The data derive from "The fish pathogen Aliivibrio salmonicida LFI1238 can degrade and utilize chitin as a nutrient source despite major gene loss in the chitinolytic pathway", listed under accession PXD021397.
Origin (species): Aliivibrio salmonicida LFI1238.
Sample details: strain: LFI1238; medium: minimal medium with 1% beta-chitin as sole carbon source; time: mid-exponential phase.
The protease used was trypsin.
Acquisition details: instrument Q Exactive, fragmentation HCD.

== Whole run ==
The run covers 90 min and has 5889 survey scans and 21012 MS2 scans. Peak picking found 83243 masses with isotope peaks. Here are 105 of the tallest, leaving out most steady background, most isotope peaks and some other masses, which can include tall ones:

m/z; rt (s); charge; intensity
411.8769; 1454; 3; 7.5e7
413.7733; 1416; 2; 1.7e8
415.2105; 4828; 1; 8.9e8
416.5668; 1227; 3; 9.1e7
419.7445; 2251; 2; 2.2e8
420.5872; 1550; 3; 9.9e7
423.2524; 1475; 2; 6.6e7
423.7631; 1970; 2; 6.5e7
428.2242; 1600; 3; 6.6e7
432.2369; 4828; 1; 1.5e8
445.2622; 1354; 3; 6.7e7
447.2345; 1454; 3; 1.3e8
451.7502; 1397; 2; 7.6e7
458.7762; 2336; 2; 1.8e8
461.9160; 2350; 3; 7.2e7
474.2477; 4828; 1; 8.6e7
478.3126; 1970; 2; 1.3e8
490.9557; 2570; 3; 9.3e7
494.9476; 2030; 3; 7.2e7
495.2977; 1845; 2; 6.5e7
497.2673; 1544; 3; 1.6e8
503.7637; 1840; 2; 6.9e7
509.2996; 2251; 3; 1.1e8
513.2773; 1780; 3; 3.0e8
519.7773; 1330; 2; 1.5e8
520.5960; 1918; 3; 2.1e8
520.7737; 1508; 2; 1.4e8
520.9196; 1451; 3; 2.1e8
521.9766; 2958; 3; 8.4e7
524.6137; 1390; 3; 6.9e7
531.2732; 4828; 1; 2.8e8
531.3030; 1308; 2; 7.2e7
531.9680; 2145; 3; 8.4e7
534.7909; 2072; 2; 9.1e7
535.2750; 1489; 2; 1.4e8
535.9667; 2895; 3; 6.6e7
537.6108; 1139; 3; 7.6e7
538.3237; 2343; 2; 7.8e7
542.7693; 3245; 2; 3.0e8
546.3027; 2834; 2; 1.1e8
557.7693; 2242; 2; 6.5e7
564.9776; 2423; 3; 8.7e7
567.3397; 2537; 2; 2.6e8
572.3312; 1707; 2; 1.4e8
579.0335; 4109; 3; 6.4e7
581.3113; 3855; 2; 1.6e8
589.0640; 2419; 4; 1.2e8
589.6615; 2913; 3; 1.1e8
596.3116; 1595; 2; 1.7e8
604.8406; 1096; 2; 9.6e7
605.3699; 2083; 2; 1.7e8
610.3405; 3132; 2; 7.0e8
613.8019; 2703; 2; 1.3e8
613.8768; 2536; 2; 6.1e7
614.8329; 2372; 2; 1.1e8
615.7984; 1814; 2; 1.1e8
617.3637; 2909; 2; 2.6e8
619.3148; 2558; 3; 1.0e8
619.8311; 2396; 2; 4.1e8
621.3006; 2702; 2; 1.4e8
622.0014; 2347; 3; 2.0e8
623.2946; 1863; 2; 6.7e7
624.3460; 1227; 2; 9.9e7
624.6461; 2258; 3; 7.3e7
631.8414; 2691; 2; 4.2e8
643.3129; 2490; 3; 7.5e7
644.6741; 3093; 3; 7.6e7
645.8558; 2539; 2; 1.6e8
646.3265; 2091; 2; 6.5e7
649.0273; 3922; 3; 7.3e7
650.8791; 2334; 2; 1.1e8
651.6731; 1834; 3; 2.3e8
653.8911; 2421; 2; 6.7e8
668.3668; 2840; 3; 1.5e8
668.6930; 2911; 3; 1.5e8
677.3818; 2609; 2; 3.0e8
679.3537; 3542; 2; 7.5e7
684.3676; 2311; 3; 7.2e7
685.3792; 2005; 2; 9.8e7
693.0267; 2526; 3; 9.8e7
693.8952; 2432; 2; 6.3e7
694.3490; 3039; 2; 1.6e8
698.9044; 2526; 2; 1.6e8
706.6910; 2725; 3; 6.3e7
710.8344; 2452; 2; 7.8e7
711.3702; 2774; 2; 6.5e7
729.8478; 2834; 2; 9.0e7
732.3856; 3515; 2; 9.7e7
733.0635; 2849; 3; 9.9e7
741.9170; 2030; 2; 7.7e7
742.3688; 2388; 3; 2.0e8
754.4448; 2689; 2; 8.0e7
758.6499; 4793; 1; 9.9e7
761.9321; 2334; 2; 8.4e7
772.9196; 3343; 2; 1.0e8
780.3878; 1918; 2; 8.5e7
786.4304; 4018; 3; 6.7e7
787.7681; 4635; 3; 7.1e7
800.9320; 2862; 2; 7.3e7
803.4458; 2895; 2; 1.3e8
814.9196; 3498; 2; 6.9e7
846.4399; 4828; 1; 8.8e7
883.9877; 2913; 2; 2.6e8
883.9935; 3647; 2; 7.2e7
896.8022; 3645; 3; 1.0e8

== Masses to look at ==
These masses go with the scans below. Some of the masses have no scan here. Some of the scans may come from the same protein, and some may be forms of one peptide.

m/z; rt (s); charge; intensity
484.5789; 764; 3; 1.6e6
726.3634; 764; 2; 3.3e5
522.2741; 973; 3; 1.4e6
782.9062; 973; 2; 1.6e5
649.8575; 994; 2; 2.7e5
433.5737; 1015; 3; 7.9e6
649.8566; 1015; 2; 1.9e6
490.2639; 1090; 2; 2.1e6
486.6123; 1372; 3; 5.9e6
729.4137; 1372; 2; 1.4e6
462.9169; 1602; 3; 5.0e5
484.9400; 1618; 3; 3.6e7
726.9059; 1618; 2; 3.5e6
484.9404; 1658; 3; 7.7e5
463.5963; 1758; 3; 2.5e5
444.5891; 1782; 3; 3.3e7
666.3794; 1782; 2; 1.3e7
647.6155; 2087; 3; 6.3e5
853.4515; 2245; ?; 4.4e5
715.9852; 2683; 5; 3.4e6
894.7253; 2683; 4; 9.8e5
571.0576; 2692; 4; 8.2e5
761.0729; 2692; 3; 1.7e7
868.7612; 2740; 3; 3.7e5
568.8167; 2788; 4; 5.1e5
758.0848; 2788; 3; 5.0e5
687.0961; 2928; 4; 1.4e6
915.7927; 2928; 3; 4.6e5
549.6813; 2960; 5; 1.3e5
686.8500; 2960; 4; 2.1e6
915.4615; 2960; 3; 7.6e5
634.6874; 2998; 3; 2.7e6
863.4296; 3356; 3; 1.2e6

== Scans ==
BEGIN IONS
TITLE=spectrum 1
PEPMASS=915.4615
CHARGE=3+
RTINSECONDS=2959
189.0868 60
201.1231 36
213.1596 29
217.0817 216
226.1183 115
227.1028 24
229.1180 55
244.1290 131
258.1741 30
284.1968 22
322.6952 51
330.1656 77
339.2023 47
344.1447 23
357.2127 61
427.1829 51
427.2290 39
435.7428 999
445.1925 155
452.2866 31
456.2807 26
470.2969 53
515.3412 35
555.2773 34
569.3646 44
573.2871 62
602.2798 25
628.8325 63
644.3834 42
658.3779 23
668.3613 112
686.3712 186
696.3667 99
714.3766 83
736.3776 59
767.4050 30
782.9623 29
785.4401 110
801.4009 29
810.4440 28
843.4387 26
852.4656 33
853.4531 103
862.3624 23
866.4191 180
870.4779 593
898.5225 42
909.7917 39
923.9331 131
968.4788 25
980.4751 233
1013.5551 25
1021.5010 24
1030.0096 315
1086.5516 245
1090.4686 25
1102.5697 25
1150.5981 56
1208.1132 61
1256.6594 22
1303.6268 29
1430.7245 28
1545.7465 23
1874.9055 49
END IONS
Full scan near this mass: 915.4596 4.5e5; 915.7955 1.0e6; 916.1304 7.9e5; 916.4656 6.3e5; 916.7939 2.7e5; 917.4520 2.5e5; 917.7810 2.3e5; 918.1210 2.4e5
Peptide: TDLDKLVIDMETNGTLDPEEAIRR
Chance of being right: 0.99
From: DNA-directed RNA polymerase subunit alpha (rpoA, B6EPU9)
Ion assignments: 189.09: a2 | 201.12: int. DL-28 | 213.16: int. LV | 217.08: b2 | 227.10: int. PE | 229.12: int. DL | 244.13: int. DK | 258.17: y4^2 | 322.70: y5^2 | 330.17: b3 | 344.14: int. DLD | 357.21: int. LDK | 427.18: b4-18 | 427.23: y7-17^2 | 435.74: y7^2 | 445.19: b4 | 456.28: int. DKLV | 470.30: int. LDKL | 515.34: y4 | 555.28: b5-18 | 573.29: b5 | 628.83: y11^2 | 644.38: y5 | 658.38: a6 | 668.36: b6-18 | 686.37: b6 | 696.37: int. PEEAIR | 736.38: y13^2 | 785.44: b7 | 843.44: y22^3 | 852.47: y7-18 | 853.45: y7-17 | 866.42: y15^2 | 870.48: y7 | 898.52: b8 | 909.79: p-17^3 | 923.93: y16^2 | 968.48: y8-17 | 980.48: y17^2 | 1013.56: b9 | 1021.50: y18-17^2 | 1030.01: y18^2 | 1086.55: y19^2 | 1150.60: y20^2 | 1208.11: y21^2 | 1256.66: y11 | 1545.75: b14 | 1874.91: b17

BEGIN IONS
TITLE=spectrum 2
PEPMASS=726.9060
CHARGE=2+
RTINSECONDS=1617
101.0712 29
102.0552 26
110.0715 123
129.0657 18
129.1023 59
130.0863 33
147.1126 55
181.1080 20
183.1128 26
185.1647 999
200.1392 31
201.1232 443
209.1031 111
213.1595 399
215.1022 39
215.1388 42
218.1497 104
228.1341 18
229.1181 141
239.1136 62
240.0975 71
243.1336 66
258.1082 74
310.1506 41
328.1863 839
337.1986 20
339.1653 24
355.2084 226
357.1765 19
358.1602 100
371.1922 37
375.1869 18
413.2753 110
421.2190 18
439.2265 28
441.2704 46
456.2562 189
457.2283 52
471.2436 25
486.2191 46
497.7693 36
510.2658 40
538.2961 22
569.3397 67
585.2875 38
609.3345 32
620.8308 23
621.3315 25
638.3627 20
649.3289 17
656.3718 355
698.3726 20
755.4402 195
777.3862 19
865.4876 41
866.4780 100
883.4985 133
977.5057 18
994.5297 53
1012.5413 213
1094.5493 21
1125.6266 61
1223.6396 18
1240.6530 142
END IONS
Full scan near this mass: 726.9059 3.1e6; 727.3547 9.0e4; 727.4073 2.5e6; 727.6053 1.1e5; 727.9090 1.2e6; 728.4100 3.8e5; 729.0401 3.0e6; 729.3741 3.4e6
Peptide: LVDIEQVSLTHAK
Chance of being right: 0.99
From: DNA-directed RNA polymerase subunit alpha (rpoA, B6EPU9)
Ion assignments: 101.07: Q immonium | 102.06: E immonium | 110.07: H immonium | 129.10: y1-18 | 130.09: y1-17 | 147.11: y1 | 181.11: int. HA-28 | 185.16: a2 | 200.14: y2-18 | 201.12: y2-17 | 209.10: int. HA | 213.16: b2 | 215.10: int. VD | 215.14: int. LT | 218.15: y2 | 228.13: int. QV | 229.12: int. DI | 239.11: int. TH | 240.10: int. EQ-18 | 243.13: int. IE | 258.11: int. EQ | 310.15: int. THA | 328.19: b3 | 337.20: y3-18 | 339.17: int. EQV-18 | 355.21: y3 | 357.18: int. EQV | 358.16: int. DIE | 371.19: int. IEQ | 413.28: a4 | 439.23: y4-17 | 441.27: b4 | 456.26: y4 | 457.23: int. VDIE | 486.22: int. DIEQ | 497.77: y9-18^2 | 569.34: y5 | 609.33: b11-18^2 | 620.83: y11^2 | 621.33: y11^2 M+1 | 638.36: y6-18 | 656.37: y6 | 698.37: b6 | 755.44: y7 | 865.49: y8-18 | 883.50: y8 | 994.53: y9-18 | 1012.54: y9 | 1125.63: y10 | 1240.65: y11

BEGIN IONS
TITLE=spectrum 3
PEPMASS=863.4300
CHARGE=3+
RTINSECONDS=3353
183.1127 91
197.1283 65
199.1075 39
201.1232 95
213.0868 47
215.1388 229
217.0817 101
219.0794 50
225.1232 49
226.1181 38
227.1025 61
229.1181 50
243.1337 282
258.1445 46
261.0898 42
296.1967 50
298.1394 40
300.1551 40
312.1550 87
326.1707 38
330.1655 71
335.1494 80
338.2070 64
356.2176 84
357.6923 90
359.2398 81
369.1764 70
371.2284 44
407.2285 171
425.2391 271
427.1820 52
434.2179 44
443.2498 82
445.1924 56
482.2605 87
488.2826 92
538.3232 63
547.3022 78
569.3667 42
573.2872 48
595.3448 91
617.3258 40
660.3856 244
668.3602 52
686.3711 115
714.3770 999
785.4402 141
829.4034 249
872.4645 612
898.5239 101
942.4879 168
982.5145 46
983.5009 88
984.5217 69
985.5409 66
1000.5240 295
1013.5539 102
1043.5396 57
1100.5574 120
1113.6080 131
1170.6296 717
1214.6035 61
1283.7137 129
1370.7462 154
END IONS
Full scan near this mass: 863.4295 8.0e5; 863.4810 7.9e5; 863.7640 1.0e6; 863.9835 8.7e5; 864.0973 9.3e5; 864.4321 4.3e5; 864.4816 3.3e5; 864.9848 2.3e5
Relative to scan 1, this peptide measures about 156.09 Da lighter. Shared peaks include scan 1's b2, b3, b4, b5, b6, b7, b8 and b9. Moved by the same mass, divided by the ion's charge: that scan's y4 to 359.24 (y3 here), y5 to 488.28 (y4 here), y7 to 714.38 (y6 here), y7^2 to 357.69 (y6^2 here), y11 to 1100.56 (y10 here).
Peptide: TDLDKLVIDMETNGTLDPEEAIR
Chance of being right: 0.99
From: DNA-directed RNA polymerase subunit alpha (rpoA, B6EPU9)
Ion assignments: 217.08: b2 | 312.16: b3-18 | 326.17: int. LDP | 330.17: b3 | 357.69: y6^2 | 359.24: y3 | 427.18: b4-18 | 445.19: b4 | 488.28: y4 | 573.29: b5 | 617.33: y5 | 668.36: b6-18 | 686.37: b6 | 714.38: y6 | 785.44: b7 | 829.40: y7 | 898.52: b8 | 942.49: y8 | 1013.55: b9 | 1043.54: y9 | 1100.56: y10 | 1214.60: y11

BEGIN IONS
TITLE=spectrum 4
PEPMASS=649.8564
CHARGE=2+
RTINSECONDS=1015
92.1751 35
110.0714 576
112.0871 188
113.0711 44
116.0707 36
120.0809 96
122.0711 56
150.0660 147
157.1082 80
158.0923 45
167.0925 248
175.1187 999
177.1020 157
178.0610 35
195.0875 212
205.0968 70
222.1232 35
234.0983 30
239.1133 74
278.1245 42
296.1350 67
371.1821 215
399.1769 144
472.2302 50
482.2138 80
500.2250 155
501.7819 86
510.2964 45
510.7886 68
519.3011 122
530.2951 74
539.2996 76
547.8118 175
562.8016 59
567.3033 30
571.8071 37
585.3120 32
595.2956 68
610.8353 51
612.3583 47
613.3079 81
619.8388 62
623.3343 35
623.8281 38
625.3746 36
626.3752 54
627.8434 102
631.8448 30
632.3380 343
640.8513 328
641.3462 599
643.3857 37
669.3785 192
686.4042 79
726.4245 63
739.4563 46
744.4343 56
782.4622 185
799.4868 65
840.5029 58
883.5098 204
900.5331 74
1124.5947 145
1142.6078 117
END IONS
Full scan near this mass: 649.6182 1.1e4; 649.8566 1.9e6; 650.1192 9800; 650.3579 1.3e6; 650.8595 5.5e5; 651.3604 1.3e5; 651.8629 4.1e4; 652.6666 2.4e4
Peptide: GFGHTLGNALRR
Chance of being right: 0.99
From: DNA-directed RNA polymerase subunit alpha (rpoA, B6EPU9)
Ion assignments: 110.07: H immonium | 112.09: R-17 immonium | 120.08: F immonium | 157.11: y1-18 | 158.09: y1-17 | 167.09: int. GH-28 | 175.12: y1 | 177.10: a2 | 195.09: int. GH | 205.10: b2 | 239.11: int. HT | 278.12: int. GHT-18 | 296.14: int. GHT | 371.18: a4 | 399.18: b4 | 472.23: a5 | 482.21: b5-18 | 500.23: b5 | 510.30: y9-18^2 | 510.79: y9-17^2 | 519.30: y9^2 | 539.30: y10-17^2 | 547.81: y10^2 | 562.80: b11^2 | 585.31: a6 | 595.30: b6-18 | 612.36: y5-17 | 613.31: b6 | 640.85: p-18^2 | 641.35: p-17^2 | 669.38: y6-17 | 686.40: y6 | 782.46: y7-17 | 799.49: y7 | 883.51: y8-17 | 900.53: y8 | 1124.59: b11

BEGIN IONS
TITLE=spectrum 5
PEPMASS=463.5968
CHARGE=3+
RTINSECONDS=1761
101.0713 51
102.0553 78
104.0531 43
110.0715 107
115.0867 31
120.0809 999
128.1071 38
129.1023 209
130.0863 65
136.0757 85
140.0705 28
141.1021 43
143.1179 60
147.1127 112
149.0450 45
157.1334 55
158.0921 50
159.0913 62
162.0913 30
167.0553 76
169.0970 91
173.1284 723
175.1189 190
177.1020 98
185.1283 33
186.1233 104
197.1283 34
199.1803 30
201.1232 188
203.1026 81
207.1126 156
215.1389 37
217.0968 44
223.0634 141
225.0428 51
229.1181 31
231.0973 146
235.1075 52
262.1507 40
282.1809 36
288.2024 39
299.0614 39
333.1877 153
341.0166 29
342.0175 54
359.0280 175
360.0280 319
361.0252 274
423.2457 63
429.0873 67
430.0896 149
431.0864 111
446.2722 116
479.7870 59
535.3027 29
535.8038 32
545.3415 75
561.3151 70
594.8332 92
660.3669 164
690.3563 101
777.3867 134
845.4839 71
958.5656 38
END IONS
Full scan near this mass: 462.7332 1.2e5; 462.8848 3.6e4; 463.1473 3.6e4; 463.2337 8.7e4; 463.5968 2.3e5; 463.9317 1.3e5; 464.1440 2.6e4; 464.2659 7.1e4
Peptide: SLTEIK[Carbamidomethyl]DVLASR
Chance of being right: 0.90
From: DNA-directed RNA polymerase subunit alpha (rpoA, B6EPU9)
Ion assignments: 102.06: E immonium | 158.09: y1-17 | 173.13: a2 | 175.12: y1 | 201.12: b2 | 262.15: y2 | 333.19: y3 | 423.25: y7^2 | 446.27: y4 | 479.79: y8^2 | 535.30: y9-18^2 | 535.80: y9-18^2 M+1 | 545.34: y5 | 594.83: y10^2 | 660.37: y6 | 845.48: y7 | 958.57: y8

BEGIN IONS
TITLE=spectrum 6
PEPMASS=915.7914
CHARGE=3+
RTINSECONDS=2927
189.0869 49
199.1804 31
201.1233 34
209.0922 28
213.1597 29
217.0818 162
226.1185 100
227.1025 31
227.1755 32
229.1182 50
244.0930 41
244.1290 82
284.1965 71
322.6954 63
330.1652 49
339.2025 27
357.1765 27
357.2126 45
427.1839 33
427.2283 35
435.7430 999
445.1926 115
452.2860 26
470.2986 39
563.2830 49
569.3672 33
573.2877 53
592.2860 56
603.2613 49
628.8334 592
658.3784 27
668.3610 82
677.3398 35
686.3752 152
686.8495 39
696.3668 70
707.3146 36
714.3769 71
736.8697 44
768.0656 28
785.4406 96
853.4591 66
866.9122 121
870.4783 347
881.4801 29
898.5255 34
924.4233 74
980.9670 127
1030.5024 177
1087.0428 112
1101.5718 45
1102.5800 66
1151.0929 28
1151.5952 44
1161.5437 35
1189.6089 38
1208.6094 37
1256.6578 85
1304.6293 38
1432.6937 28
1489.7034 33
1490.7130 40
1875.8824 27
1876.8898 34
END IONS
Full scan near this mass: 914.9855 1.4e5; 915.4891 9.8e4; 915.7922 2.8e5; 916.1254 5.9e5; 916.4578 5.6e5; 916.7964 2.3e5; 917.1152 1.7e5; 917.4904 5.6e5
Relative to scan 1, the neutral mass is about 0.99 Da heavier. Recurring here: that scan's b6, b7, b8, y5^2, y7, y7^2, y11 and y11^2. Moved by the same mass, divided by the ion's charge: scan 1's b17 to 1875.88, y13^2 to 736.87, y15^2 to 866.91, y16^2 to 924.42, y17^2 to 980.97.
Peptide: TDLDKLVIDMETN[Deamidated]GTLDPEEAIRR
Chance of being right: 0.99
From: DNA-directed RNA polymerase subunit alpha (rpoA, B6EPU9)
Ion assignments: 189.09: a2 | 201.12: int. DL-28 | 209.09: int. PE-18 | 213.16: int. LV | 217.08: b2 | 227.10: int. PE | 229.12: int. DL | 244.13: int. DK | 322.70: y5^2 | 330.17: b3 | 357.21: int. LDK | 427.18: b4-18 | 427.23: y7-17^2 | 435.74: y7^2 | 445.19: b4 | 470.30: int. LDKL | 573.29: b5 | 628.83: y11^2 | 658.38: a6 | 668.36: b6-18 | 677.34: y12-18^2 | 686.38: b6 | 696.37: int. PEEAIR | 736.87: y13^2 | 785.44: b7 | 853.46: y7-17 | 866.91: y15^2 | 870.48: y7 | 898.53: b8 | 924.42: y16^2 | 980.97: y17^2 | 1030.50: y18^2 | 1087.04: y19^2 | 1151.09: y20^2 | 1151.60: y20^2 M+1 | 1208.61: y21^2 | 1256.66: y11 | 1489.70: b13 | 1490.71: b13 M+1 | 1875.88: b17 | 1876.89: b17 M+1

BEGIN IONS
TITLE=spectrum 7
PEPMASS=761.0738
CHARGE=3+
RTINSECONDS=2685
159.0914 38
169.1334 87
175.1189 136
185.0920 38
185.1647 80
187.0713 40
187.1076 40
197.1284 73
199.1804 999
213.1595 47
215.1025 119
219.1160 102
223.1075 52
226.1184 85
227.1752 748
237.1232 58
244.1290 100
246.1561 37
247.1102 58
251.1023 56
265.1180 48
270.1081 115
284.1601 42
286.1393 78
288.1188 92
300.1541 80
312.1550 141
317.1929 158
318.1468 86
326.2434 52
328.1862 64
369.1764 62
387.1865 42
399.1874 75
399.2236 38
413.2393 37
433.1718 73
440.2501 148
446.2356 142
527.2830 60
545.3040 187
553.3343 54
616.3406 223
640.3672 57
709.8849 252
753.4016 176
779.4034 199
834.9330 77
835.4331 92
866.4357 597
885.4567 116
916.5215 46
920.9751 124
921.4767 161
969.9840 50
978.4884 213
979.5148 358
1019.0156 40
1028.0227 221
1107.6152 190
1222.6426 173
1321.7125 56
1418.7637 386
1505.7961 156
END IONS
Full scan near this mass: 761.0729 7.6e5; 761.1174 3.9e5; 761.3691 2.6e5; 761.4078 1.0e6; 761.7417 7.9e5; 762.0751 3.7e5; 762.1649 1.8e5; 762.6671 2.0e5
Peptide: LLVDATYSPVDKISYAVEAAR
Chance of being right: 0.99
From: DNA-directed RNA polymerase subunit alpha (rpoA, B6EPU9)
Ion assignments: 169.13: int. PV-28 | 175.12: y1 | 185.09: int. SP | 185.16: int. LV-28 | 187.07: int. DA | 187.11: int. VD-28 | 197.13: int. PV | 199.18: a2 | 213.16: int. LV | 215.10: int. VD | 223.11: int. YS-28 | 227.18: b2 | 237.12: int. TY-28 | 244.13: int. DK | 246.16: y2 | 251.10: int. YS | 265.12: int. TY | 270.11: int. DAT-18 | 284.16: int. SPV | 286.14: int. VDA | 288.12: int. DAT | 300.15: int. AVE | 312.16: int. PVD | 317.19: y3 | 326.24: b3 | 328.19: int. LVD | 387.19: int. VDAT | 399.19: int. SPVD | 399.22: int. LVDA | 440.25: int. PVDK | 446.24: y4 | 545.30: y5 | 553.33: int. PVDKI | 616.34: y6 | 640.37: int. PVDKIS | 709.88: y13^2 | 753.40: y14^2 | 779.40: y7 | 834.93: y15^2 | 835.43: y15^2 M+1 | 866.44: y8 | 885.46: y16^2 | 920.98: y17^2 | 921.48: y17^2 M+1 | 969.98: y18-17^2 | 978.49: y18^2 | 979.51: y9 | 1019.02: y19-18^2 | 1028.02: y19^2 | 1107.62: y10 | 1222.64: y11 | 1321.71: y12 | 1418.76: y13 | 1505.80: y14

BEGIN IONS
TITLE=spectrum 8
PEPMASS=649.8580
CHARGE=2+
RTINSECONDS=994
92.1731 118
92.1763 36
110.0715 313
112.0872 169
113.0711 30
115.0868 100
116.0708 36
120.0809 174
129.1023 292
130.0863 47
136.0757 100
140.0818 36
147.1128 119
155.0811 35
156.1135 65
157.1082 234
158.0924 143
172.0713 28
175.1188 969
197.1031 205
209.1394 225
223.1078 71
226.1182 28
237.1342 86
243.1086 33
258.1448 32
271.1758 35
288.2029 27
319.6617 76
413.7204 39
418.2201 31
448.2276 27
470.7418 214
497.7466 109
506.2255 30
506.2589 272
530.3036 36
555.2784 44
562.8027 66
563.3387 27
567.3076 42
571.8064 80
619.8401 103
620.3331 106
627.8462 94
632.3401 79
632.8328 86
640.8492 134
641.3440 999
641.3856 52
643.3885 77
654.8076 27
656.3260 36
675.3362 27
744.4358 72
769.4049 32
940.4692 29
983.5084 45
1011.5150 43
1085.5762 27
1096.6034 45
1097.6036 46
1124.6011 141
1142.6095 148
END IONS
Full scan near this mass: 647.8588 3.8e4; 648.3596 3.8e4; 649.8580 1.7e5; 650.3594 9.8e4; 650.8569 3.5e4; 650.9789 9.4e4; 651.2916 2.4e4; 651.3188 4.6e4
Peptide: RGFGHTLGNALR
Chance of being right: 0.99
From: DNA-directed RNA polymerase subunit alpha (rpoA, B6EPU9)
Ion assignments: 110.07: H immonium | 112.09: R-17 immonium | 120.08: F immonium | 157.11: y1-18 | 158.09: y1-17 | 172.07: int. GN | 175.12: y1 | 197.10: b2-17 | 243.11: int. GNA | 271.18: y2-17 | 288.20: y2 | 319.66: b6-18^2 | 413.72: b8^2 | 418.22: b4 | 470.74: b9^2 | 497.75: b10-17^2 | 506.26: b10^2 | 530.30: y5 | 555.28: b5 | 562.80: b11^2 | 571.81: y11^2 | 640.85: p-18^2 | 641.34: p-17^2 | 643.39: y6 | 656.33: b6 | 744.44: y7 | 769.40: b7 | 940.47: b9 | 1011.52: b10 | 1085.58: y10 | 1096.60: a11 | 1097.60: a11 M+1 | 1124.60: b11 | 1142.61: y11

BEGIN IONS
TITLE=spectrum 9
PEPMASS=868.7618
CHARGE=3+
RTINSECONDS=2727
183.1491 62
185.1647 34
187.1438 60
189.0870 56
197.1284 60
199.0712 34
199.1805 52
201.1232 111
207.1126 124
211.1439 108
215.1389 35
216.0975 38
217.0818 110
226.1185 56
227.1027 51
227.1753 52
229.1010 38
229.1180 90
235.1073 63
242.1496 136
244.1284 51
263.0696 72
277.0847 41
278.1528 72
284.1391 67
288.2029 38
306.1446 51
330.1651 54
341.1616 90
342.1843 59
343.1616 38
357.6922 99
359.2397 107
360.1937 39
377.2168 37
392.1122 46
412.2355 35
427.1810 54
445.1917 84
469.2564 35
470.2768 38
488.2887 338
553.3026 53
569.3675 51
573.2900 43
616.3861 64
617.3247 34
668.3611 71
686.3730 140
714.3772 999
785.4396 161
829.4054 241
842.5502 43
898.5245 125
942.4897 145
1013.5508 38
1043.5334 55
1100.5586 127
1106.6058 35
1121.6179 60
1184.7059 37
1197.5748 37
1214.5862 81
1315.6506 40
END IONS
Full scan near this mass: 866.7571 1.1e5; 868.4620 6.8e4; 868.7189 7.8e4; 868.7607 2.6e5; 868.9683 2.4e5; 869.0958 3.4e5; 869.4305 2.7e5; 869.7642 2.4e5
Compared with scan 3, the neutral mass is about 16.00 Da heavier. The peaks in common include scan 3's y3, y5, y6, y6^2, y7, y8, y9 and y10.
Peptide: TDLDKLVIDM[Oxidation]ETNGTLDPEEAIR
Chance of being right: 0.99
From: DNA-directed RNA polymerase subunit alpha (rpoA, B6EPU9)
Ion assignments: 187.14: int. TL-28 | 189.09: a2 | 197.13: int. TL-18 | 199.07: b2-18 | 201.12: int. DL-28 | 215.14: int. TL | 216.10: int. TN | 217.08: b2 | 227.10: int. PE | 229.12: int. DL | 244.13: int. DK | 263.07: int. DM[Oxidation] | 277.08: int. M[Oxidation]E | 288.20: y2 | 330.17: b3 | 357.69: y6^2 | 359.24: y3 | 392.11: int. DM[Oxidation]E | 427.18: b4-18 | 445.19: b4 | 470.28: y4-18 | 573.29: b5 | 617.32: y5 | 668.36: b6-18 | 686.37: b6 | 714.38: y6 | 785.44: b7 | 829.41: y7 | 898.52: b8 | 942.49: y8 | 1013.55: b9 | 1043.53: y9 | 1100.56: y10 | 1197.57: y11-17 | 1315.65: y12

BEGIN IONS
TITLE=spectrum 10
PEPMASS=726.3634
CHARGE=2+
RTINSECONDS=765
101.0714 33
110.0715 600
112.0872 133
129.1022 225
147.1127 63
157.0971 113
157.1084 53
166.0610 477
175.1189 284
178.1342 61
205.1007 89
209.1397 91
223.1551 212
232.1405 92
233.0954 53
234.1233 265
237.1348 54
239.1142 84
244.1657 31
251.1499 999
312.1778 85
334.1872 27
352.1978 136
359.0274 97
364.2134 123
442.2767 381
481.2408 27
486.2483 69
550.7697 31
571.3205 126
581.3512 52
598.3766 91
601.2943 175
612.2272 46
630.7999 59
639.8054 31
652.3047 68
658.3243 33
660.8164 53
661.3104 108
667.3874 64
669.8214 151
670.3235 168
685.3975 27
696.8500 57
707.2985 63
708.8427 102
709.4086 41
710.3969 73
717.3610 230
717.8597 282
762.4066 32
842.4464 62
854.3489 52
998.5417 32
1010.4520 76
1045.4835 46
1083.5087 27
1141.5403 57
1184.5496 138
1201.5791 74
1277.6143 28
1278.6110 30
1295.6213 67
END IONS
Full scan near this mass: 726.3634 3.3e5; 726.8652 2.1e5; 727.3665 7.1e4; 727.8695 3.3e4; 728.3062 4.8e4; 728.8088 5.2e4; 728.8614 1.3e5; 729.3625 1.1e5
Peptide: IHTEEDERPIGR
Chance of being right: 0.99
From: DNA-directed RNA polymerase subunit alpha (rpoA, B6EPU9)
Ion assignments: 110.07: H immonium | 112.09: R-17 immonium | 157.11: y1-18 | 175.12: y1 | 223.16: a2 | 232.14: y2 | 239.11: int. HT | 251.15: b2 | 334.19: b3-18 | 352.20: b3 | 364.21: y6^2 | 442.28: y4 | 481.24: b4 | 486.25: y8^2 | 550.77: y9^2 | 581.35: y5-17 | 598.38: y5 | 601.29: y10^2 | 630.80: b11-17^2 | 660.82: y11-18^2 | 661.31: y11-17^2 | 669.82: y11^2 | 670.32: y11^2 M+1 | 707.30: b6-18 | 709.41: y6-18 | 710.40: y6-17 | 717.36: p-18^2 | 717.86: p-18^2 M+1 | 842.45: y7 | 854.35: b7 | 1010.45: b8 | 1083.51: y9-17 | 1184.55: y10-17 | 1201.58: y10 | 1277.61: b11 | 1278.61: b11 M+1

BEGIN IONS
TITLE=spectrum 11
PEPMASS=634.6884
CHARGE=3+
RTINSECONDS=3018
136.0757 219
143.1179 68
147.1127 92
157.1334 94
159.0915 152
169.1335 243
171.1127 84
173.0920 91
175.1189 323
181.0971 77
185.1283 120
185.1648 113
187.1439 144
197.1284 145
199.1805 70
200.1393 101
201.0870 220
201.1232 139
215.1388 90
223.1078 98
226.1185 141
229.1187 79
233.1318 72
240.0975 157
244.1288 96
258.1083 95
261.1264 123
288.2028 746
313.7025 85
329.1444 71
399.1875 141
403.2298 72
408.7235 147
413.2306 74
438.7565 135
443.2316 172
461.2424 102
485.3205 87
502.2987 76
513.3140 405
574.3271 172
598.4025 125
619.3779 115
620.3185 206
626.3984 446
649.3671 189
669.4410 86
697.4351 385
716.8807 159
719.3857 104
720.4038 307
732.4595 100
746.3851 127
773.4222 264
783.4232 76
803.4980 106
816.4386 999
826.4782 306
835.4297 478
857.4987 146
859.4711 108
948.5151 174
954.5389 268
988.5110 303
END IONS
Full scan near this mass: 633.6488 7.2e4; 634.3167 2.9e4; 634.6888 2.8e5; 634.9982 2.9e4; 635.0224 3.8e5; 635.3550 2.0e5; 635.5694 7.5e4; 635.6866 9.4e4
Peptide: RAATILAEQLDAFVDLR
Chance of being right: 0.99
From: DNA-directed RNA polymerase subunit alpha (rpoA, B6EPU9)
Ion assignments: 175.12: y1 | 226.12: int. AAT-18 | 244.13: int. AAT | 288.20: y2 | 313.70: b6^2 | 329.14: int. AEQ | 403.23: y3 | 485.32: a5 | 502.30: y4 | 513.31: b5 | 598.40: a6 | 626.40: b6 | 649.37: y5 | 669.44: a7 | 697.44: b7 | 720.40: y6 | 826.48: b8 | 835.43: y7 | 948.52: y8 | 954.54: b9

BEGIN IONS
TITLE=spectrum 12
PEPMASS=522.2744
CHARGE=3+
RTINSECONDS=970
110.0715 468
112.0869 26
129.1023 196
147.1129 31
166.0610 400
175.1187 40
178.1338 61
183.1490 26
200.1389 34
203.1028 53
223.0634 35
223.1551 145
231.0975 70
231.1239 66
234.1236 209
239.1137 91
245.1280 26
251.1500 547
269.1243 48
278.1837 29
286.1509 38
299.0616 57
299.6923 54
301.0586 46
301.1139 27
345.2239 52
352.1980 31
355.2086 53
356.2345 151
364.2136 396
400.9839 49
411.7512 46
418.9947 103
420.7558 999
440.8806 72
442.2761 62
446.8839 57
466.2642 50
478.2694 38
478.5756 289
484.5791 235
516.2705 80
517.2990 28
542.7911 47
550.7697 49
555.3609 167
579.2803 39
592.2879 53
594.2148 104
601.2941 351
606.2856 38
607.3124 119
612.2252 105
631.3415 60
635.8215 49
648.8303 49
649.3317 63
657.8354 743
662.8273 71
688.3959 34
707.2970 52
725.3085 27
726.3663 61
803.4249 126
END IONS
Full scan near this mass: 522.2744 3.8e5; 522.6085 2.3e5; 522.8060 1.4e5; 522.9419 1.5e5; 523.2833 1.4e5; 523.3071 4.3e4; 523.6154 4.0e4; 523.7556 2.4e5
Against scan 10, this peptide measures about 113.09 Da heavier. Shared peaks include that scan's b2 and b3. Moved by the same mass, divided by the ion's charge: scan 10's y2 to 345.22 (y3 here), y4 to 555.36 (y5 here), y6^2 to 420.76 (y7^2 here), y8^2 to 542.79 (y9^2 here), y9^2 to 607.31 (y10^2 here).
Peptide: IHTEEDERPIGRL
Chance of being right: 0.99
From: DNA-directed RNA polymerase subunit alpha (rpoA, B6EPU9)
Ion assignments: 110.07: H immonium | 112.09: R-17 immonium | 203.10: int. TE-28 | 223.16: a2 | 231.10: int. TE | 239.11: int. HT | 251.15: b2 | 278.18: y5^2 | 286.15: int. ER | 345.22: y3 | 352.20: b3 | 356.23: y6^2 | 411.75: y7-18^2 | 420.76: y7^2 | 478.27: y8^2 | 484.58: y12^3 | 516.27: p-18^3 | 542.79: y9^2 | 555.36: y5 | 607.31: y10^2 | 648.83: y11-18^2 | 649.33: y11-18^2 M+1 | 657.84: y11^2 | 707.30: b6-18 | 725.31: b6 | 726.37: y12^2

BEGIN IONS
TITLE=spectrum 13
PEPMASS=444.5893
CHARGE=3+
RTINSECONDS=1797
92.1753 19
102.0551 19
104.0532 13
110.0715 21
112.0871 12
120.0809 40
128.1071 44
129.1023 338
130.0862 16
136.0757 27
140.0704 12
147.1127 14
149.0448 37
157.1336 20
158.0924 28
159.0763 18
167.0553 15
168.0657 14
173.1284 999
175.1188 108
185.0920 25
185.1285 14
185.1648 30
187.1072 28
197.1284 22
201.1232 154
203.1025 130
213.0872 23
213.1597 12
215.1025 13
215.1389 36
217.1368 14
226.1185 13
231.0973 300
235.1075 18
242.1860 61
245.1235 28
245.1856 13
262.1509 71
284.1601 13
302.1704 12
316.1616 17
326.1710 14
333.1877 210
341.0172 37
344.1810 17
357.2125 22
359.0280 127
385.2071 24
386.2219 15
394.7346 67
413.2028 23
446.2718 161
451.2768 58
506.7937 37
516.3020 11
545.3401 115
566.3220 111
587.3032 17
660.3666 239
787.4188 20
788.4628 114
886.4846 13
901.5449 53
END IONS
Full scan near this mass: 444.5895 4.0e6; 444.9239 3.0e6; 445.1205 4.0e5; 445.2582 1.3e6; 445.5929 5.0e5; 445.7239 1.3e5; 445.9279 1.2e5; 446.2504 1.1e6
Relative to scan 5, the neutral mass is about 57.02 Da lighter. Recurring here: scan 5's b2, y1, y2, y3, y4, y5 and y6. Moved by the same mass, divided by the ion's charge: that scan's y7 to 788.46, y7^2 to 394.73, y8 to 901.54, y8^2 to 451.28, y10^2 to 566.32.
Peptide: SLTEIKDVLASR
Chance of being right: 0.99
From: DNA-directed RNA polymerase subunit alpha (rpoA, B6EPU9)
Ion assignments: 102.06: E immonium | 112.09: R-17 immonium | 157.13: int. LA-28 | 158.09: y1-17 | 159.08: int. AS | 173.13: a2 | 175.12: y1 | 185.13: int. LA | 185.16: int. VL-28 | 187.11: int. DV-28 | 197.13: int. LT-18 | 201.12: b2 | 203.10: int. TE-28 | 213.09: int. TE-18 | 213.16: int. VL | 215.10: int. DV | 215.14: int. LT | 231.10: int. TE | 242.19: int. IK | 245.12: y2-17 | 262.15: y2 | 284.16: b3-18 | 302.17: b3 | 316.16: y3-17 | 326.17: int. LTE-18 | 333.19: y3 | 344.18: int. LTE | 357.21: int. IKD | 385.21: b7-18^2 | 386.22: y7-17^2 | 394.73: y7^2 | 413.20: b4-18 | 446.27: y4 | 451.28: y8^2 | 506.79: y9-18^2 | 545.34: y5 | 566.32: y10^2 | 660.37: y6 | 787.42: b7 | 788.46: y7 | 886.48: b8 | 901.54: y8

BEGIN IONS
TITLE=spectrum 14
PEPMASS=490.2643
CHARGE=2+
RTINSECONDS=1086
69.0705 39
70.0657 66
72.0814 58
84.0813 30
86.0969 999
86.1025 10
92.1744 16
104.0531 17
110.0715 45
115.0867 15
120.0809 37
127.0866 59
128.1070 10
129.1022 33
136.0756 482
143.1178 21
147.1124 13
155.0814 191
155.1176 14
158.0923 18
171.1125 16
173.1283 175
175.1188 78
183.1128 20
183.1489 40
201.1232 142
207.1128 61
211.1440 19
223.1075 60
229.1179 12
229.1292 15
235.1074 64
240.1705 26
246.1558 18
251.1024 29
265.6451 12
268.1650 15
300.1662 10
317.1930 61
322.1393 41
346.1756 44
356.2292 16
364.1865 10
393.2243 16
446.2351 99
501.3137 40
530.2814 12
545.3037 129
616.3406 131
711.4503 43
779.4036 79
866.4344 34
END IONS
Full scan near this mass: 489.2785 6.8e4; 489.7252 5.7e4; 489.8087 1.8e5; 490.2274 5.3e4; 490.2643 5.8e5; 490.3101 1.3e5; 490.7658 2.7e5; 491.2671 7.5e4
Against scan 7, this peptide measures about 1301.69 Da lighter. Shared peaks include scan 7's y1, y2, y3, y4, y5, y6, y7 and y8.
Peptide: ISYAVEAAR
Chance of being right: 0.99
From: DNA-directed RNA polymerase subunit alpha (rpoA, B6EPU9)
Ion assignments: 72.08: V immonium | 86.10: L/I immonium | 136.08: Y immonium | 143.12: int. AV-28 | 158.09: y1-17 | 171.11: int. AV | 173.13: a2 | 175.12: y1 | 183.11: b2-18 | 201.12: b2 | 207.11: int. YA-28 | 223.11: int. SY-28 | 229.12: int. VE | 229.13: y2-17 | 235.11: int. YA | 246.16: y2 | 251.10: int. SY | 300.17: y3-17 | 317.19: y3 | 322.14: int. SYA | 346.18: b3-18 | 364.19: b3 | 446.24: y4 | 545.30: y5 | 616.34: y6 | 779.40: y7 | 866.43: y8

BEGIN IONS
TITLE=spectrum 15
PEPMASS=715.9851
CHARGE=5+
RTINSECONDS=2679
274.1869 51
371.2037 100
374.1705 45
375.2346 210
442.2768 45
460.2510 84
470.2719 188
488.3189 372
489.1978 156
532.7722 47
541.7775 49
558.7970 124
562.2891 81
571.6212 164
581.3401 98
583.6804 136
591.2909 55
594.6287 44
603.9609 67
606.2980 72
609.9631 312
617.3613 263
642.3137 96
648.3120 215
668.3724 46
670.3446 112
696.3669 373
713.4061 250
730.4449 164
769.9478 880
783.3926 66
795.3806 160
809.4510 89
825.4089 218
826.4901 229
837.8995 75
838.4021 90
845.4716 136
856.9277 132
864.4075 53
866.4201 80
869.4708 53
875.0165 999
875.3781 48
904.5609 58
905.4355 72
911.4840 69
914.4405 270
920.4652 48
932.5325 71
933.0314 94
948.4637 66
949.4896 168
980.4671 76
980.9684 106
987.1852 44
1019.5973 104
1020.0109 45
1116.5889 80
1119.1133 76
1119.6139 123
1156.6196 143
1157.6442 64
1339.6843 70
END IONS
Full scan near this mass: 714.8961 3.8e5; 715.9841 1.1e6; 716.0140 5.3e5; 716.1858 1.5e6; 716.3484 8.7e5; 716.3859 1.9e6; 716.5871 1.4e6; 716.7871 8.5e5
Peptide: DVRVPEEKEEKPEFDPILLRPVDDLELTVR
Chance of being right: 0.99
From: DNA-directed RNA polymerase subunit alpha (rpoA, B6EPU9)
Ion assignments: 274.19: y2 | 371.20: b3 | 374.17: int. PEF | 375.23: y3 | 442.28: a4 | 470.27: b4 | 488.32: y4 | 489.20: int. PEFD | 532.77: b9-18^2 | 541.78: b9^2 | 571.62: b14^3 | 583.68: y15^3 | 606.30: b10^2 | 609.96: b15^3 | 617.36: y5 | 642.31: b16^3 | 668.37: a6 | 670.34: b11^2 | 696.37: b6 | 713.41: y12^2 | 730.44: y6 | 769.95: y13^2 | 783.39: b13^2 | 825.41: b7 | 826.49: y14^2 | 845.47: y7 | 856.93: b14^2 | 875.02: y15^2 | 905.44: b15-18^2 | 914.44: b15^2 | 932.53: y16^2 | 933.03: y16^2 M+1 | 949.49: b24^3 | 987.19: b25^3 | 1119.11: y19^2 | 1119.61: y19^2 M+1 | 1156.62: y10 | 1339.68: b11
Likely also present: SVGIDPEKYSGFAFGMGVER, charge 3, m/z 716.01; its peaks: 460.25: y4 | 591.29: y5 | 648.31: y6 | 795.38: y7 | 866.42: y8

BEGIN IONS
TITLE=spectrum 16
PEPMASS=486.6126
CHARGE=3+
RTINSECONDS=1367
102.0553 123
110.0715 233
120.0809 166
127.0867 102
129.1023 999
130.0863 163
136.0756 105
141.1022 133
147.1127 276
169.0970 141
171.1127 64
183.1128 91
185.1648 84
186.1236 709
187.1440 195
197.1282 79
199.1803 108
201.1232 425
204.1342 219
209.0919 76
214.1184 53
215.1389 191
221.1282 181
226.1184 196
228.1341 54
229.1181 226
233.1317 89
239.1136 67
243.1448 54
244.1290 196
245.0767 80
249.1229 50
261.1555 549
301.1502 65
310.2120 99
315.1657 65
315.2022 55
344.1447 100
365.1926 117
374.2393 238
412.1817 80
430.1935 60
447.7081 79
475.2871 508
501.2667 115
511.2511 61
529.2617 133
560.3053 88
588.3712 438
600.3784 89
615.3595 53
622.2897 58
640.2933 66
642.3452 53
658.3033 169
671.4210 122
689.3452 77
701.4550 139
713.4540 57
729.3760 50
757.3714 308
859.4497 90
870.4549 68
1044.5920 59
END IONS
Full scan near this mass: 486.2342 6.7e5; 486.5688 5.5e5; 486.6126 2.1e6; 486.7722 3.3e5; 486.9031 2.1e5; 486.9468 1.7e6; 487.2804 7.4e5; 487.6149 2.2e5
Peptide: VEGKDEVIITLNK
Chance of being right: 0.99
From: DNA-directed RNA polymerase subunit alpha (rpoA, B6EPU9)
Ion assignments: 102.06: E immonium | 129.10: y1-18 | 130.09: y1-17 | 147.11: y1 | 201.12: a2 | 229.12: b2 | 243.14: y2-18 | 244.13: y2-17 | 261.16: y2 | 301.15: int. GKD | 315.17: int. EGK | 344.14: int. DEV | 374.24: y3 | 430.19: int. EGKD | 475.29: y4 | 501.27: a5 | 511.25: b5-18 | 529.26: b5 | 588.37: y5 | 615.36: y11^2 | 640.29: b6-18 | 658.30: b6 | 701.46: y6 | 729.38: a7 | 757.37: b7 | 870.45: b8 | 1044.59: y9

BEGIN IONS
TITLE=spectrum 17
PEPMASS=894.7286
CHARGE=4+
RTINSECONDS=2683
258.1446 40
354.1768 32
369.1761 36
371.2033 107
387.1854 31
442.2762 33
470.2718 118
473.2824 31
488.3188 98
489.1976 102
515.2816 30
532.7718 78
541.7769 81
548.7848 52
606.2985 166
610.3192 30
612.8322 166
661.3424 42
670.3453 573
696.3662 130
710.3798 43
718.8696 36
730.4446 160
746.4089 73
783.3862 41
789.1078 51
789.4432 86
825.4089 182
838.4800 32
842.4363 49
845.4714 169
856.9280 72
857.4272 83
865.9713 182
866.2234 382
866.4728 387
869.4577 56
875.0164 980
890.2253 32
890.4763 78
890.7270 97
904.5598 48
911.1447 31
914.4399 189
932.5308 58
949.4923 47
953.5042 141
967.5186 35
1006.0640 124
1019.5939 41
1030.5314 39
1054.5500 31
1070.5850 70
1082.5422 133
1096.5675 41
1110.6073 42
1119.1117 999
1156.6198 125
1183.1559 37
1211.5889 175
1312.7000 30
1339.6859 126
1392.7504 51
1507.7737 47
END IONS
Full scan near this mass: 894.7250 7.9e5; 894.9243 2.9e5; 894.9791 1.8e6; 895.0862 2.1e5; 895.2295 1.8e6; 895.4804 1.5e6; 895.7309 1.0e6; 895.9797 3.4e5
The same neutral mass as scan 15, in a different charge state and at about the same time. Shared peaks include scan 15's b24^3, y4, y6, y7, y10, y15^2, y16^2 and y19^2.
Peptide: DVRVPEEKEEKPEFDPILLRPVDDLELTVR
Chance of being right: 0.99
From: DNA-directed RNA polymerase subunit alpha (rpoA, B6EPU9)
Ion assignments: 258.14: int. EK | 354.18: b3-17 | 369.18: int. EEK-18 | 371.20: b3 | 387.19: int. EEK | 442.28: a4 | 470.27: b4 | 488.32: y4 | 489.20: int. PEFD | 515.28: int. KEEK | 532.77: b9-18^2 | 541.78: b9^2 | 606.30: b10^2 | 661.34: b11-18^2 | 670.35: b11^2 | 696.37: b6 | 718.87: b12^2 | 730.44: y6 | 746.41: y19^3 | 783.39: b13^2 | 789.11: y20^3 | 789.44: y20^3 M+1 | 825.41: b7 | 845.47: y7 | 856.93: b14^2 | 857.43: b14^2 M+1 | 865.97: y29^4 | 866.22: y29^4 M+1 | 866.47: y29^4 M+2 | 875.02: y15^2 | 890.23: p-18^4 | 890.48: p-17^4 | 890.73: p-17^4 M+1 | 911.14: b23^3 | 914.44: b15^2 | 932.53: y16^2 | 949.49: b24^3 | 953.50: b8 | 1006.06: y17^2 | 1054.55: a9 | 1070.59: y18^2 | 1082.54: b9 | 1110.61: y19-17^2 | 1119.11: y19^2 | 1156.62: y10 | 1183.16: y20^2 | 1211.59: b10 | 1339.69: b11

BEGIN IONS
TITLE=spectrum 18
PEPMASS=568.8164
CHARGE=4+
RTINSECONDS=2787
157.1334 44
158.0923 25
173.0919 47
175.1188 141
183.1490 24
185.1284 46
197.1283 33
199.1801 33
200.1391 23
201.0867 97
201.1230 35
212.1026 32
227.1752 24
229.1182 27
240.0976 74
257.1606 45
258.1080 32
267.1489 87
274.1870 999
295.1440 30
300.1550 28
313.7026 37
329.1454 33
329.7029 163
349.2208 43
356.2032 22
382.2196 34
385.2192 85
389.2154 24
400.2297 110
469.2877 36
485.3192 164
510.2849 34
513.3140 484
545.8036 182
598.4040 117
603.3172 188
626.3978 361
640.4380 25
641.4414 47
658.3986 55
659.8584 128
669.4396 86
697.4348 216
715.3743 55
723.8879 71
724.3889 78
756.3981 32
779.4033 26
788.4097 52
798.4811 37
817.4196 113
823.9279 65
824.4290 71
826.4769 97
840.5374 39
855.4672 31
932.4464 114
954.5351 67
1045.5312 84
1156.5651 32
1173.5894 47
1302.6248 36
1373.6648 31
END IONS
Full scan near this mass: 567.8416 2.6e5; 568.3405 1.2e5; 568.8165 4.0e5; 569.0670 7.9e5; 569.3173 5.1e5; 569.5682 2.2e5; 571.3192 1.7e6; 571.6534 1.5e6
Relative to scan 11, this peptide measures about 370.19 Da heavier. Recurring here: scan 11's b5, b6, b6^2, b7, b8, b9 and y1. Moved by the same mass: scan 11's y2 to 658.40 (y5 here).
Peptide: RAATILAEQLDAFVDLRDVR
Chance of being right: 0.99
From: DNA-directed RNA polymerase subunit alpha (rpoA, B6EPU9)
Ion assignments: 157.13: int. LA-28 | 158.09: y1-17 | 173.09: int. AT | 175.12: y1 | 185.13: int. LA | 199.18: int. IL-28 | 201.09: int. AE | 201.12: int. LD-28 | 227.18: int. IL | 229.12: int. LD | 240.10: int. EQ-18 | 257.16: b5^2 | 258.11: int. EQ | 274.19: y2 | 300.16: int. LDA | 313.70: b6^2 | 329.15: int. AEQ | 329.70: y5^2 | 349.22: b7^2 | 382.22: b4-18 | 385.22: int. DLR | 389.22: y3 | 400.23: b4 | 485.32: a5 | 510.28: y8^2 | 513.31: b5 | 545.80: y9^2 | 598.40: a6 | 603.32: y10^2 | 626.40: b6 | 658.40: y5 | 659.86: y11^2 | 669.44: a7 | 697.43: b7 | 715.37: y12-17^2 | 723.89: y12^2 | 724.39: y12^2 M+1 | 756.40: y6-17 | 779.40: y13-18^2 | 788.41: y13^2 | 798.48: a8 | 823.93: y14^2 | 824.43: y14^2 M+1 | 826.48: b8 | 855.47: y7-17 | 954.54: b9

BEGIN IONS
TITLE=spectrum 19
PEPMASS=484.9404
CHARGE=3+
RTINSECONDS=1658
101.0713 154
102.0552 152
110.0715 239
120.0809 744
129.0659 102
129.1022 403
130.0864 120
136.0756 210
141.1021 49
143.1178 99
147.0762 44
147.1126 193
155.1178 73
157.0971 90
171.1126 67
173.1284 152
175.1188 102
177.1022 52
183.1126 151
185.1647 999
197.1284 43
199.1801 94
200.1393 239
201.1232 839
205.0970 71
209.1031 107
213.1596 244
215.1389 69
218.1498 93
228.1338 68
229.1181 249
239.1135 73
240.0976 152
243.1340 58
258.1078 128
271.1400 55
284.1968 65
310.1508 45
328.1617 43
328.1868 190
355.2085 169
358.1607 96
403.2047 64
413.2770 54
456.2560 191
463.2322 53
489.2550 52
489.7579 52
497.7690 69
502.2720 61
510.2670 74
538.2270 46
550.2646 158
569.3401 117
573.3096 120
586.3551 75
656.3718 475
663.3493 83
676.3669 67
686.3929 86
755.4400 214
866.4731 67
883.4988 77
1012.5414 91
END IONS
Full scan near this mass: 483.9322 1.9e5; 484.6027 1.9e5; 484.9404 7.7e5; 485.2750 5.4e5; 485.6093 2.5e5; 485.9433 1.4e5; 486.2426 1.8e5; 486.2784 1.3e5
The same neutral mass as scan 2, in a different charge state. Shared peaks include scan 2's y2, y3, y4, y5, y6, y7, y8 and y9.
Peptide: LVDIEQVSLTHAK
Chance of being right: 0.99
From: DNA-directed RNA polymerase subunit alpha (rpoA, B6EPU9)
Ion assignments: 101.07: Q immonium | 102.06: E immonium | 110.07: H immonium | 129.10: y1-18 | 130.09: y1-17 | 147.11: y1 | 185.16: a2 | 197.13: int. LT-18 | 200.14: y2-18 | 201.12: y2-17 | 209.10: int. HA | 213.16: b2 | 215.14: int. LT | 218.15: y2 | 228.13: int. QV | 229.12: int. DI | 239.11: int. TH | 240.10: int. EQ-18 | 243.13: int. IE | 258.11: int. EQ | 310.15: int. THA | 328.19: b3 | 355.21: y3 | 358.16: int. DIE | 456.26: y4 | 497.77: y9-18^2 | 569.34: y5 | 656.37: y6 | 755.44: y7 | 883.50: y8 | 1012.54: y9

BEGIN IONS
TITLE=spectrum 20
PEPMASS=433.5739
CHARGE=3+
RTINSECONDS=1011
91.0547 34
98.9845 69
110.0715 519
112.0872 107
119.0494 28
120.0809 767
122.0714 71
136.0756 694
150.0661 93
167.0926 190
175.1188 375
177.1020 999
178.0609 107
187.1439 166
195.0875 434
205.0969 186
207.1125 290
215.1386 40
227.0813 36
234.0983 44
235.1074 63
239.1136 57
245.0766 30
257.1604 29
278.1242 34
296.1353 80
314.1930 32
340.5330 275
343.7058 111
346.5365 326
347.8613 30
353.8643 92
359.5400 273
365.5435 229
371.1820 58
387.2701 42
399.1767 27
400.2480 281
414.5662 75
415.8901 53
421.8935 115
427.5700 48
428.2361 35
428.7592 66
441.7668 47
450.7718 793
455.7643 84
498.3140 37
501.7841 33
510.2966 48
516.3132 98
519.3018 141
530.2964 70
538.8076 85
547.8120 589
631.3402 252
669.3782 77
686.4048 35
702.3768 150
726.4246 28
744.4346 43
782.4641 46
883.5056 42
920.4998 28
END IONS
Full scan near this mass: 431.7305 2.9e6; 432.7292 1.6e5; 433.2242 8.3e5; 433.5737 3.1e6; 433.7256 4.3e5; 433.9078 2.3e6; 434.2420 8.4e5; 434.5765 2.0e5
Same neutral mass as scan 4, at another charge and at about the same time. Shared peaks include scan 4's b2, b4, y1, y6, y9^2 and y10^2.
Peptide: GFGHTLGNALRR
Chance of being right: 0.99
From: DNA-directed RNA polymerase subunit alpha (rpoA, B6EPU9)
Ion assignments: 110.07: H immonium | 112.09: R-17 immonium | 120.08: F immonium | 167.09: int. GH-28 | 175.12: y1 | 177.10: a2 | 187.14: int. TL-28 | 195.09: int. GH | 205.10: b2 | 215.14: int. TL | 239.11: int. HT | 278.12: int. GHT-18 | 296.14: int. GHT | 314.19: y2-17 | 343.71: y6^2 | 346.54: y9^3 | 365.54: y10^3 | 371.18: a4 | 399.18: b4 | 400.25: y7^2 | 414.57: y11^3 | 427.57: p-18^3 | 441.77: y8-18^2 | 450.77: y8^2 | 498.31: y4-17 | 510.30: y9-18^2 | 519.30: y9^2 | 538.81: y10-18^2 | 547.81: y10^2 | 669.38: y6-17 | 686.40: y6 | 782.46: y7-17 | 883.51: y8-17

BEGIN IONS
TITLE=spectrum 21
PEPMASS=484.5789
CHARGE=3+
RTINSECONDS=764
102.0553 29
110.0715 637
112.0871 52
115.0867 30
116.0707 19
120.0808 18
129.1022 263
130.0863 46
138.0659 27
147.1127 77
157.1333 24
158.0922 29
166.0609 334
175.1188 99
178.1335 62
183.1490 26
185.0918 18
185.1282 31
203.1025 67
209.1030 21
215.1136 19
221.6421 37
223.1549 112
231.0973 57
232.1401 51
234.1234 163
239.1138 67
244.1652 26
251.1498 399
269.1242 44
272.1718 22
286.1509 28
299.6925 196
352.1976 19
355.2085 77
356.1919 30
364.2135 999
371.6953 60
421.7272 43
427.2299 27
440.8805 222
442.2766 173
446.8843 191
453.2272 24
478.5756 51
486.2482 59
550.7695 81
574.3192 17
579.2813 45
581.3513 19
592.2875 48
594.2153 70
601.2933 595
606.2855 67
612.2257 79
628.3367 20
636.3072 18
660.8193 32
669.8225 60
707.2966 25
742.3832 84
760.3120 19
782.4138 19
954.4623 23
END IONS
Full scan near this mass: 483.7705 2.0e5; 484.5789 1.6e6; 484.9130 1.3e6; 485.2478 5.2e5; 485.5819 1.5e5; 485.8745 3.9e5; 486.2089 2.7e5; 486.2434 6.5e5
Same neutral mass as scan 10, at another charge and at about the same time. Shared peaks include scan 10's y1, y2, y4, y6^2, y8^2, y9^2, y10^2 and y11^2.
Peptide: IHTEEDERPIGR
Chance of being right: 0.99
From: DNA-directed RNA polymerase subunit alpha (rpoA, B6EPU9)
Ion assignments: 102.06: E immonium | 110.07: H immonium | 112.09: R-17 immonium | 158.09: y1-17 | 175.12: y1 | 203.10: int. TE-28 | 215.11: y2-17 | 221.64: y4^2 | 223.15: a2 | 231.10: int. TE | 232.14: y2 | 239.11: int. HT | 251.15: b2 | 286.15: int. ER | 299.69: y5^2 | 352.20: b3 | 355.21: y6-18^2 | 364.21: y6^2 | 421.73: y7^2 | 442.28: y4 | 446.88: y11^3 | 478.58: p-18^3 | 486.25: y8^2 | 550.77: y9^2 | 581.35: y5-17 | 592.29: y10-18^2 | 601.29: y10^2 | 660.82: y11-18^2 | 669.82: y11^2 | 707.30: b6-18 | 954.46: y8-17

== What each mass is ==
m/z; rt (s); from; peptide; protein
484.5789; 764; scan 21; IHTEEDERPIGR; rpoA
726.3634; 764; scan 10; IHTEEDERPIGR; rpoA
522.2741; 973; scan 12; IHTEEDERPIGRL; rpoA
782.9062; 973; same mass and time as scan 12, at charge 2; IHTEEDERPIGRL; rpoA
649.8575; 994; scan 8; RGFGHTLGNALR; rpoA
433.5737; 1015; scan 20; GFGHTLGNALRR; rpoA
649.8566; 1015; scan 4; GFGHTLGNALRR; rpoA
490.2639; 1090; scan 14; ISYAVEAAR; rpoA
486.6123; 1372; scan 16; VEGKDEVIITLNK; rpoA
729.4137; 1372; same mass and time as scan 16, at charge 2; VEGKDEVIITLNK; rpoA
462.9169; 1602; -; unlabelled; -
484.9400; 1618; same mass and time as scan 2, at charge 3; LVDIEQVSLTHAK; rpoA
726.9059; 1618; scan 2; LVDIEQVSLTHAK; rpoA
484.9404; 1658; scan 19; LVDIEQVSLTHAK; rpoA
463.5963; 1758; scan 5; SLTEIK[Carbamidomethyl]DVLASR; rpoA
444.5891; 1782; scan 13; SLTEIKDVLASR; rpoA
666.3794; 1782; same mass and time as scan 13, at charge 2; SLTEIKDVLASR; rpoA
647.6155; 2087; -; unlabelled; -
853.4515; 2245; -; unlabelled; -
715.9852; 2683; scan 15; DVRVPEEKEEKPEFDPILLRPVDDLELTVR; rpoA
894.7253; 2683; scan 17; DVRVPEEKEEKPEFDPILLRPVDDLELTVR; rpoA
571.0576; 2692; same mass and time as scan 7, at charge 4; LLVDATYSPVDKISYAVEAAR; rpoA
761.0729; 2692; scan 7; LLVDATYSPVDKISYAVEAAR; rpoA
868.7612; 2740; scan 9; TDLDKLVIDM[Oxidation]ETNGTLDPEEAIR; rpoA
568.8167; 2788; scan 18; RAATILAEQLDAFVDLRDVR; rpoA
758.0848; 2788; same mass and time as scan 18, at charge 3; RAATILAEQLDAFVDLRDVR; rpoA
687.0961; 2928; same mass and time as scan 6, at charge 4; TDLDKLVIDMETN[Deamidated]GTLDPEEAIRR; rpoA
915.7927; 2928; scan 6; TDLDKLVIDMETN[Deamidated]GTLDPEEAIRR; rpoA
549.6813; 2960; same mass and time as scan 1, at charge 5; TDLDKLVIDMETNGTLDPEEAIRR; rpoA
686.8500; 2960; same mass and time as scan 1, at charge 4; TDLDKLVIDMETNGTLDPEEAIRR; rpoA
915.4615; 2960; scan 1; TDLDKLVIDMETNGTLDPEEAIRR; rpoA
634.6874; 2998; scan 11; RAATILAEQLDAFVDLR; rpoA
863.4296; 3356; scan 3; TDLDKLVIDMETNGTLDPEEAIR; rpoA

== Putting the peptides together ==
- Scans 1, 2, 3, 4, 5, 6, 7, 8, 9, 10, 11, 12, 13, 14, 15, 16, 17, 18, 19, 20 and 21: 14 peptides of DNA-directed RNA polymerase subunit alpha (rpoA, B6EPU9). These scans cover residues 13-25, 33-45, 92-104, 159-191, 196-265 and 299-310 of its 329 residues.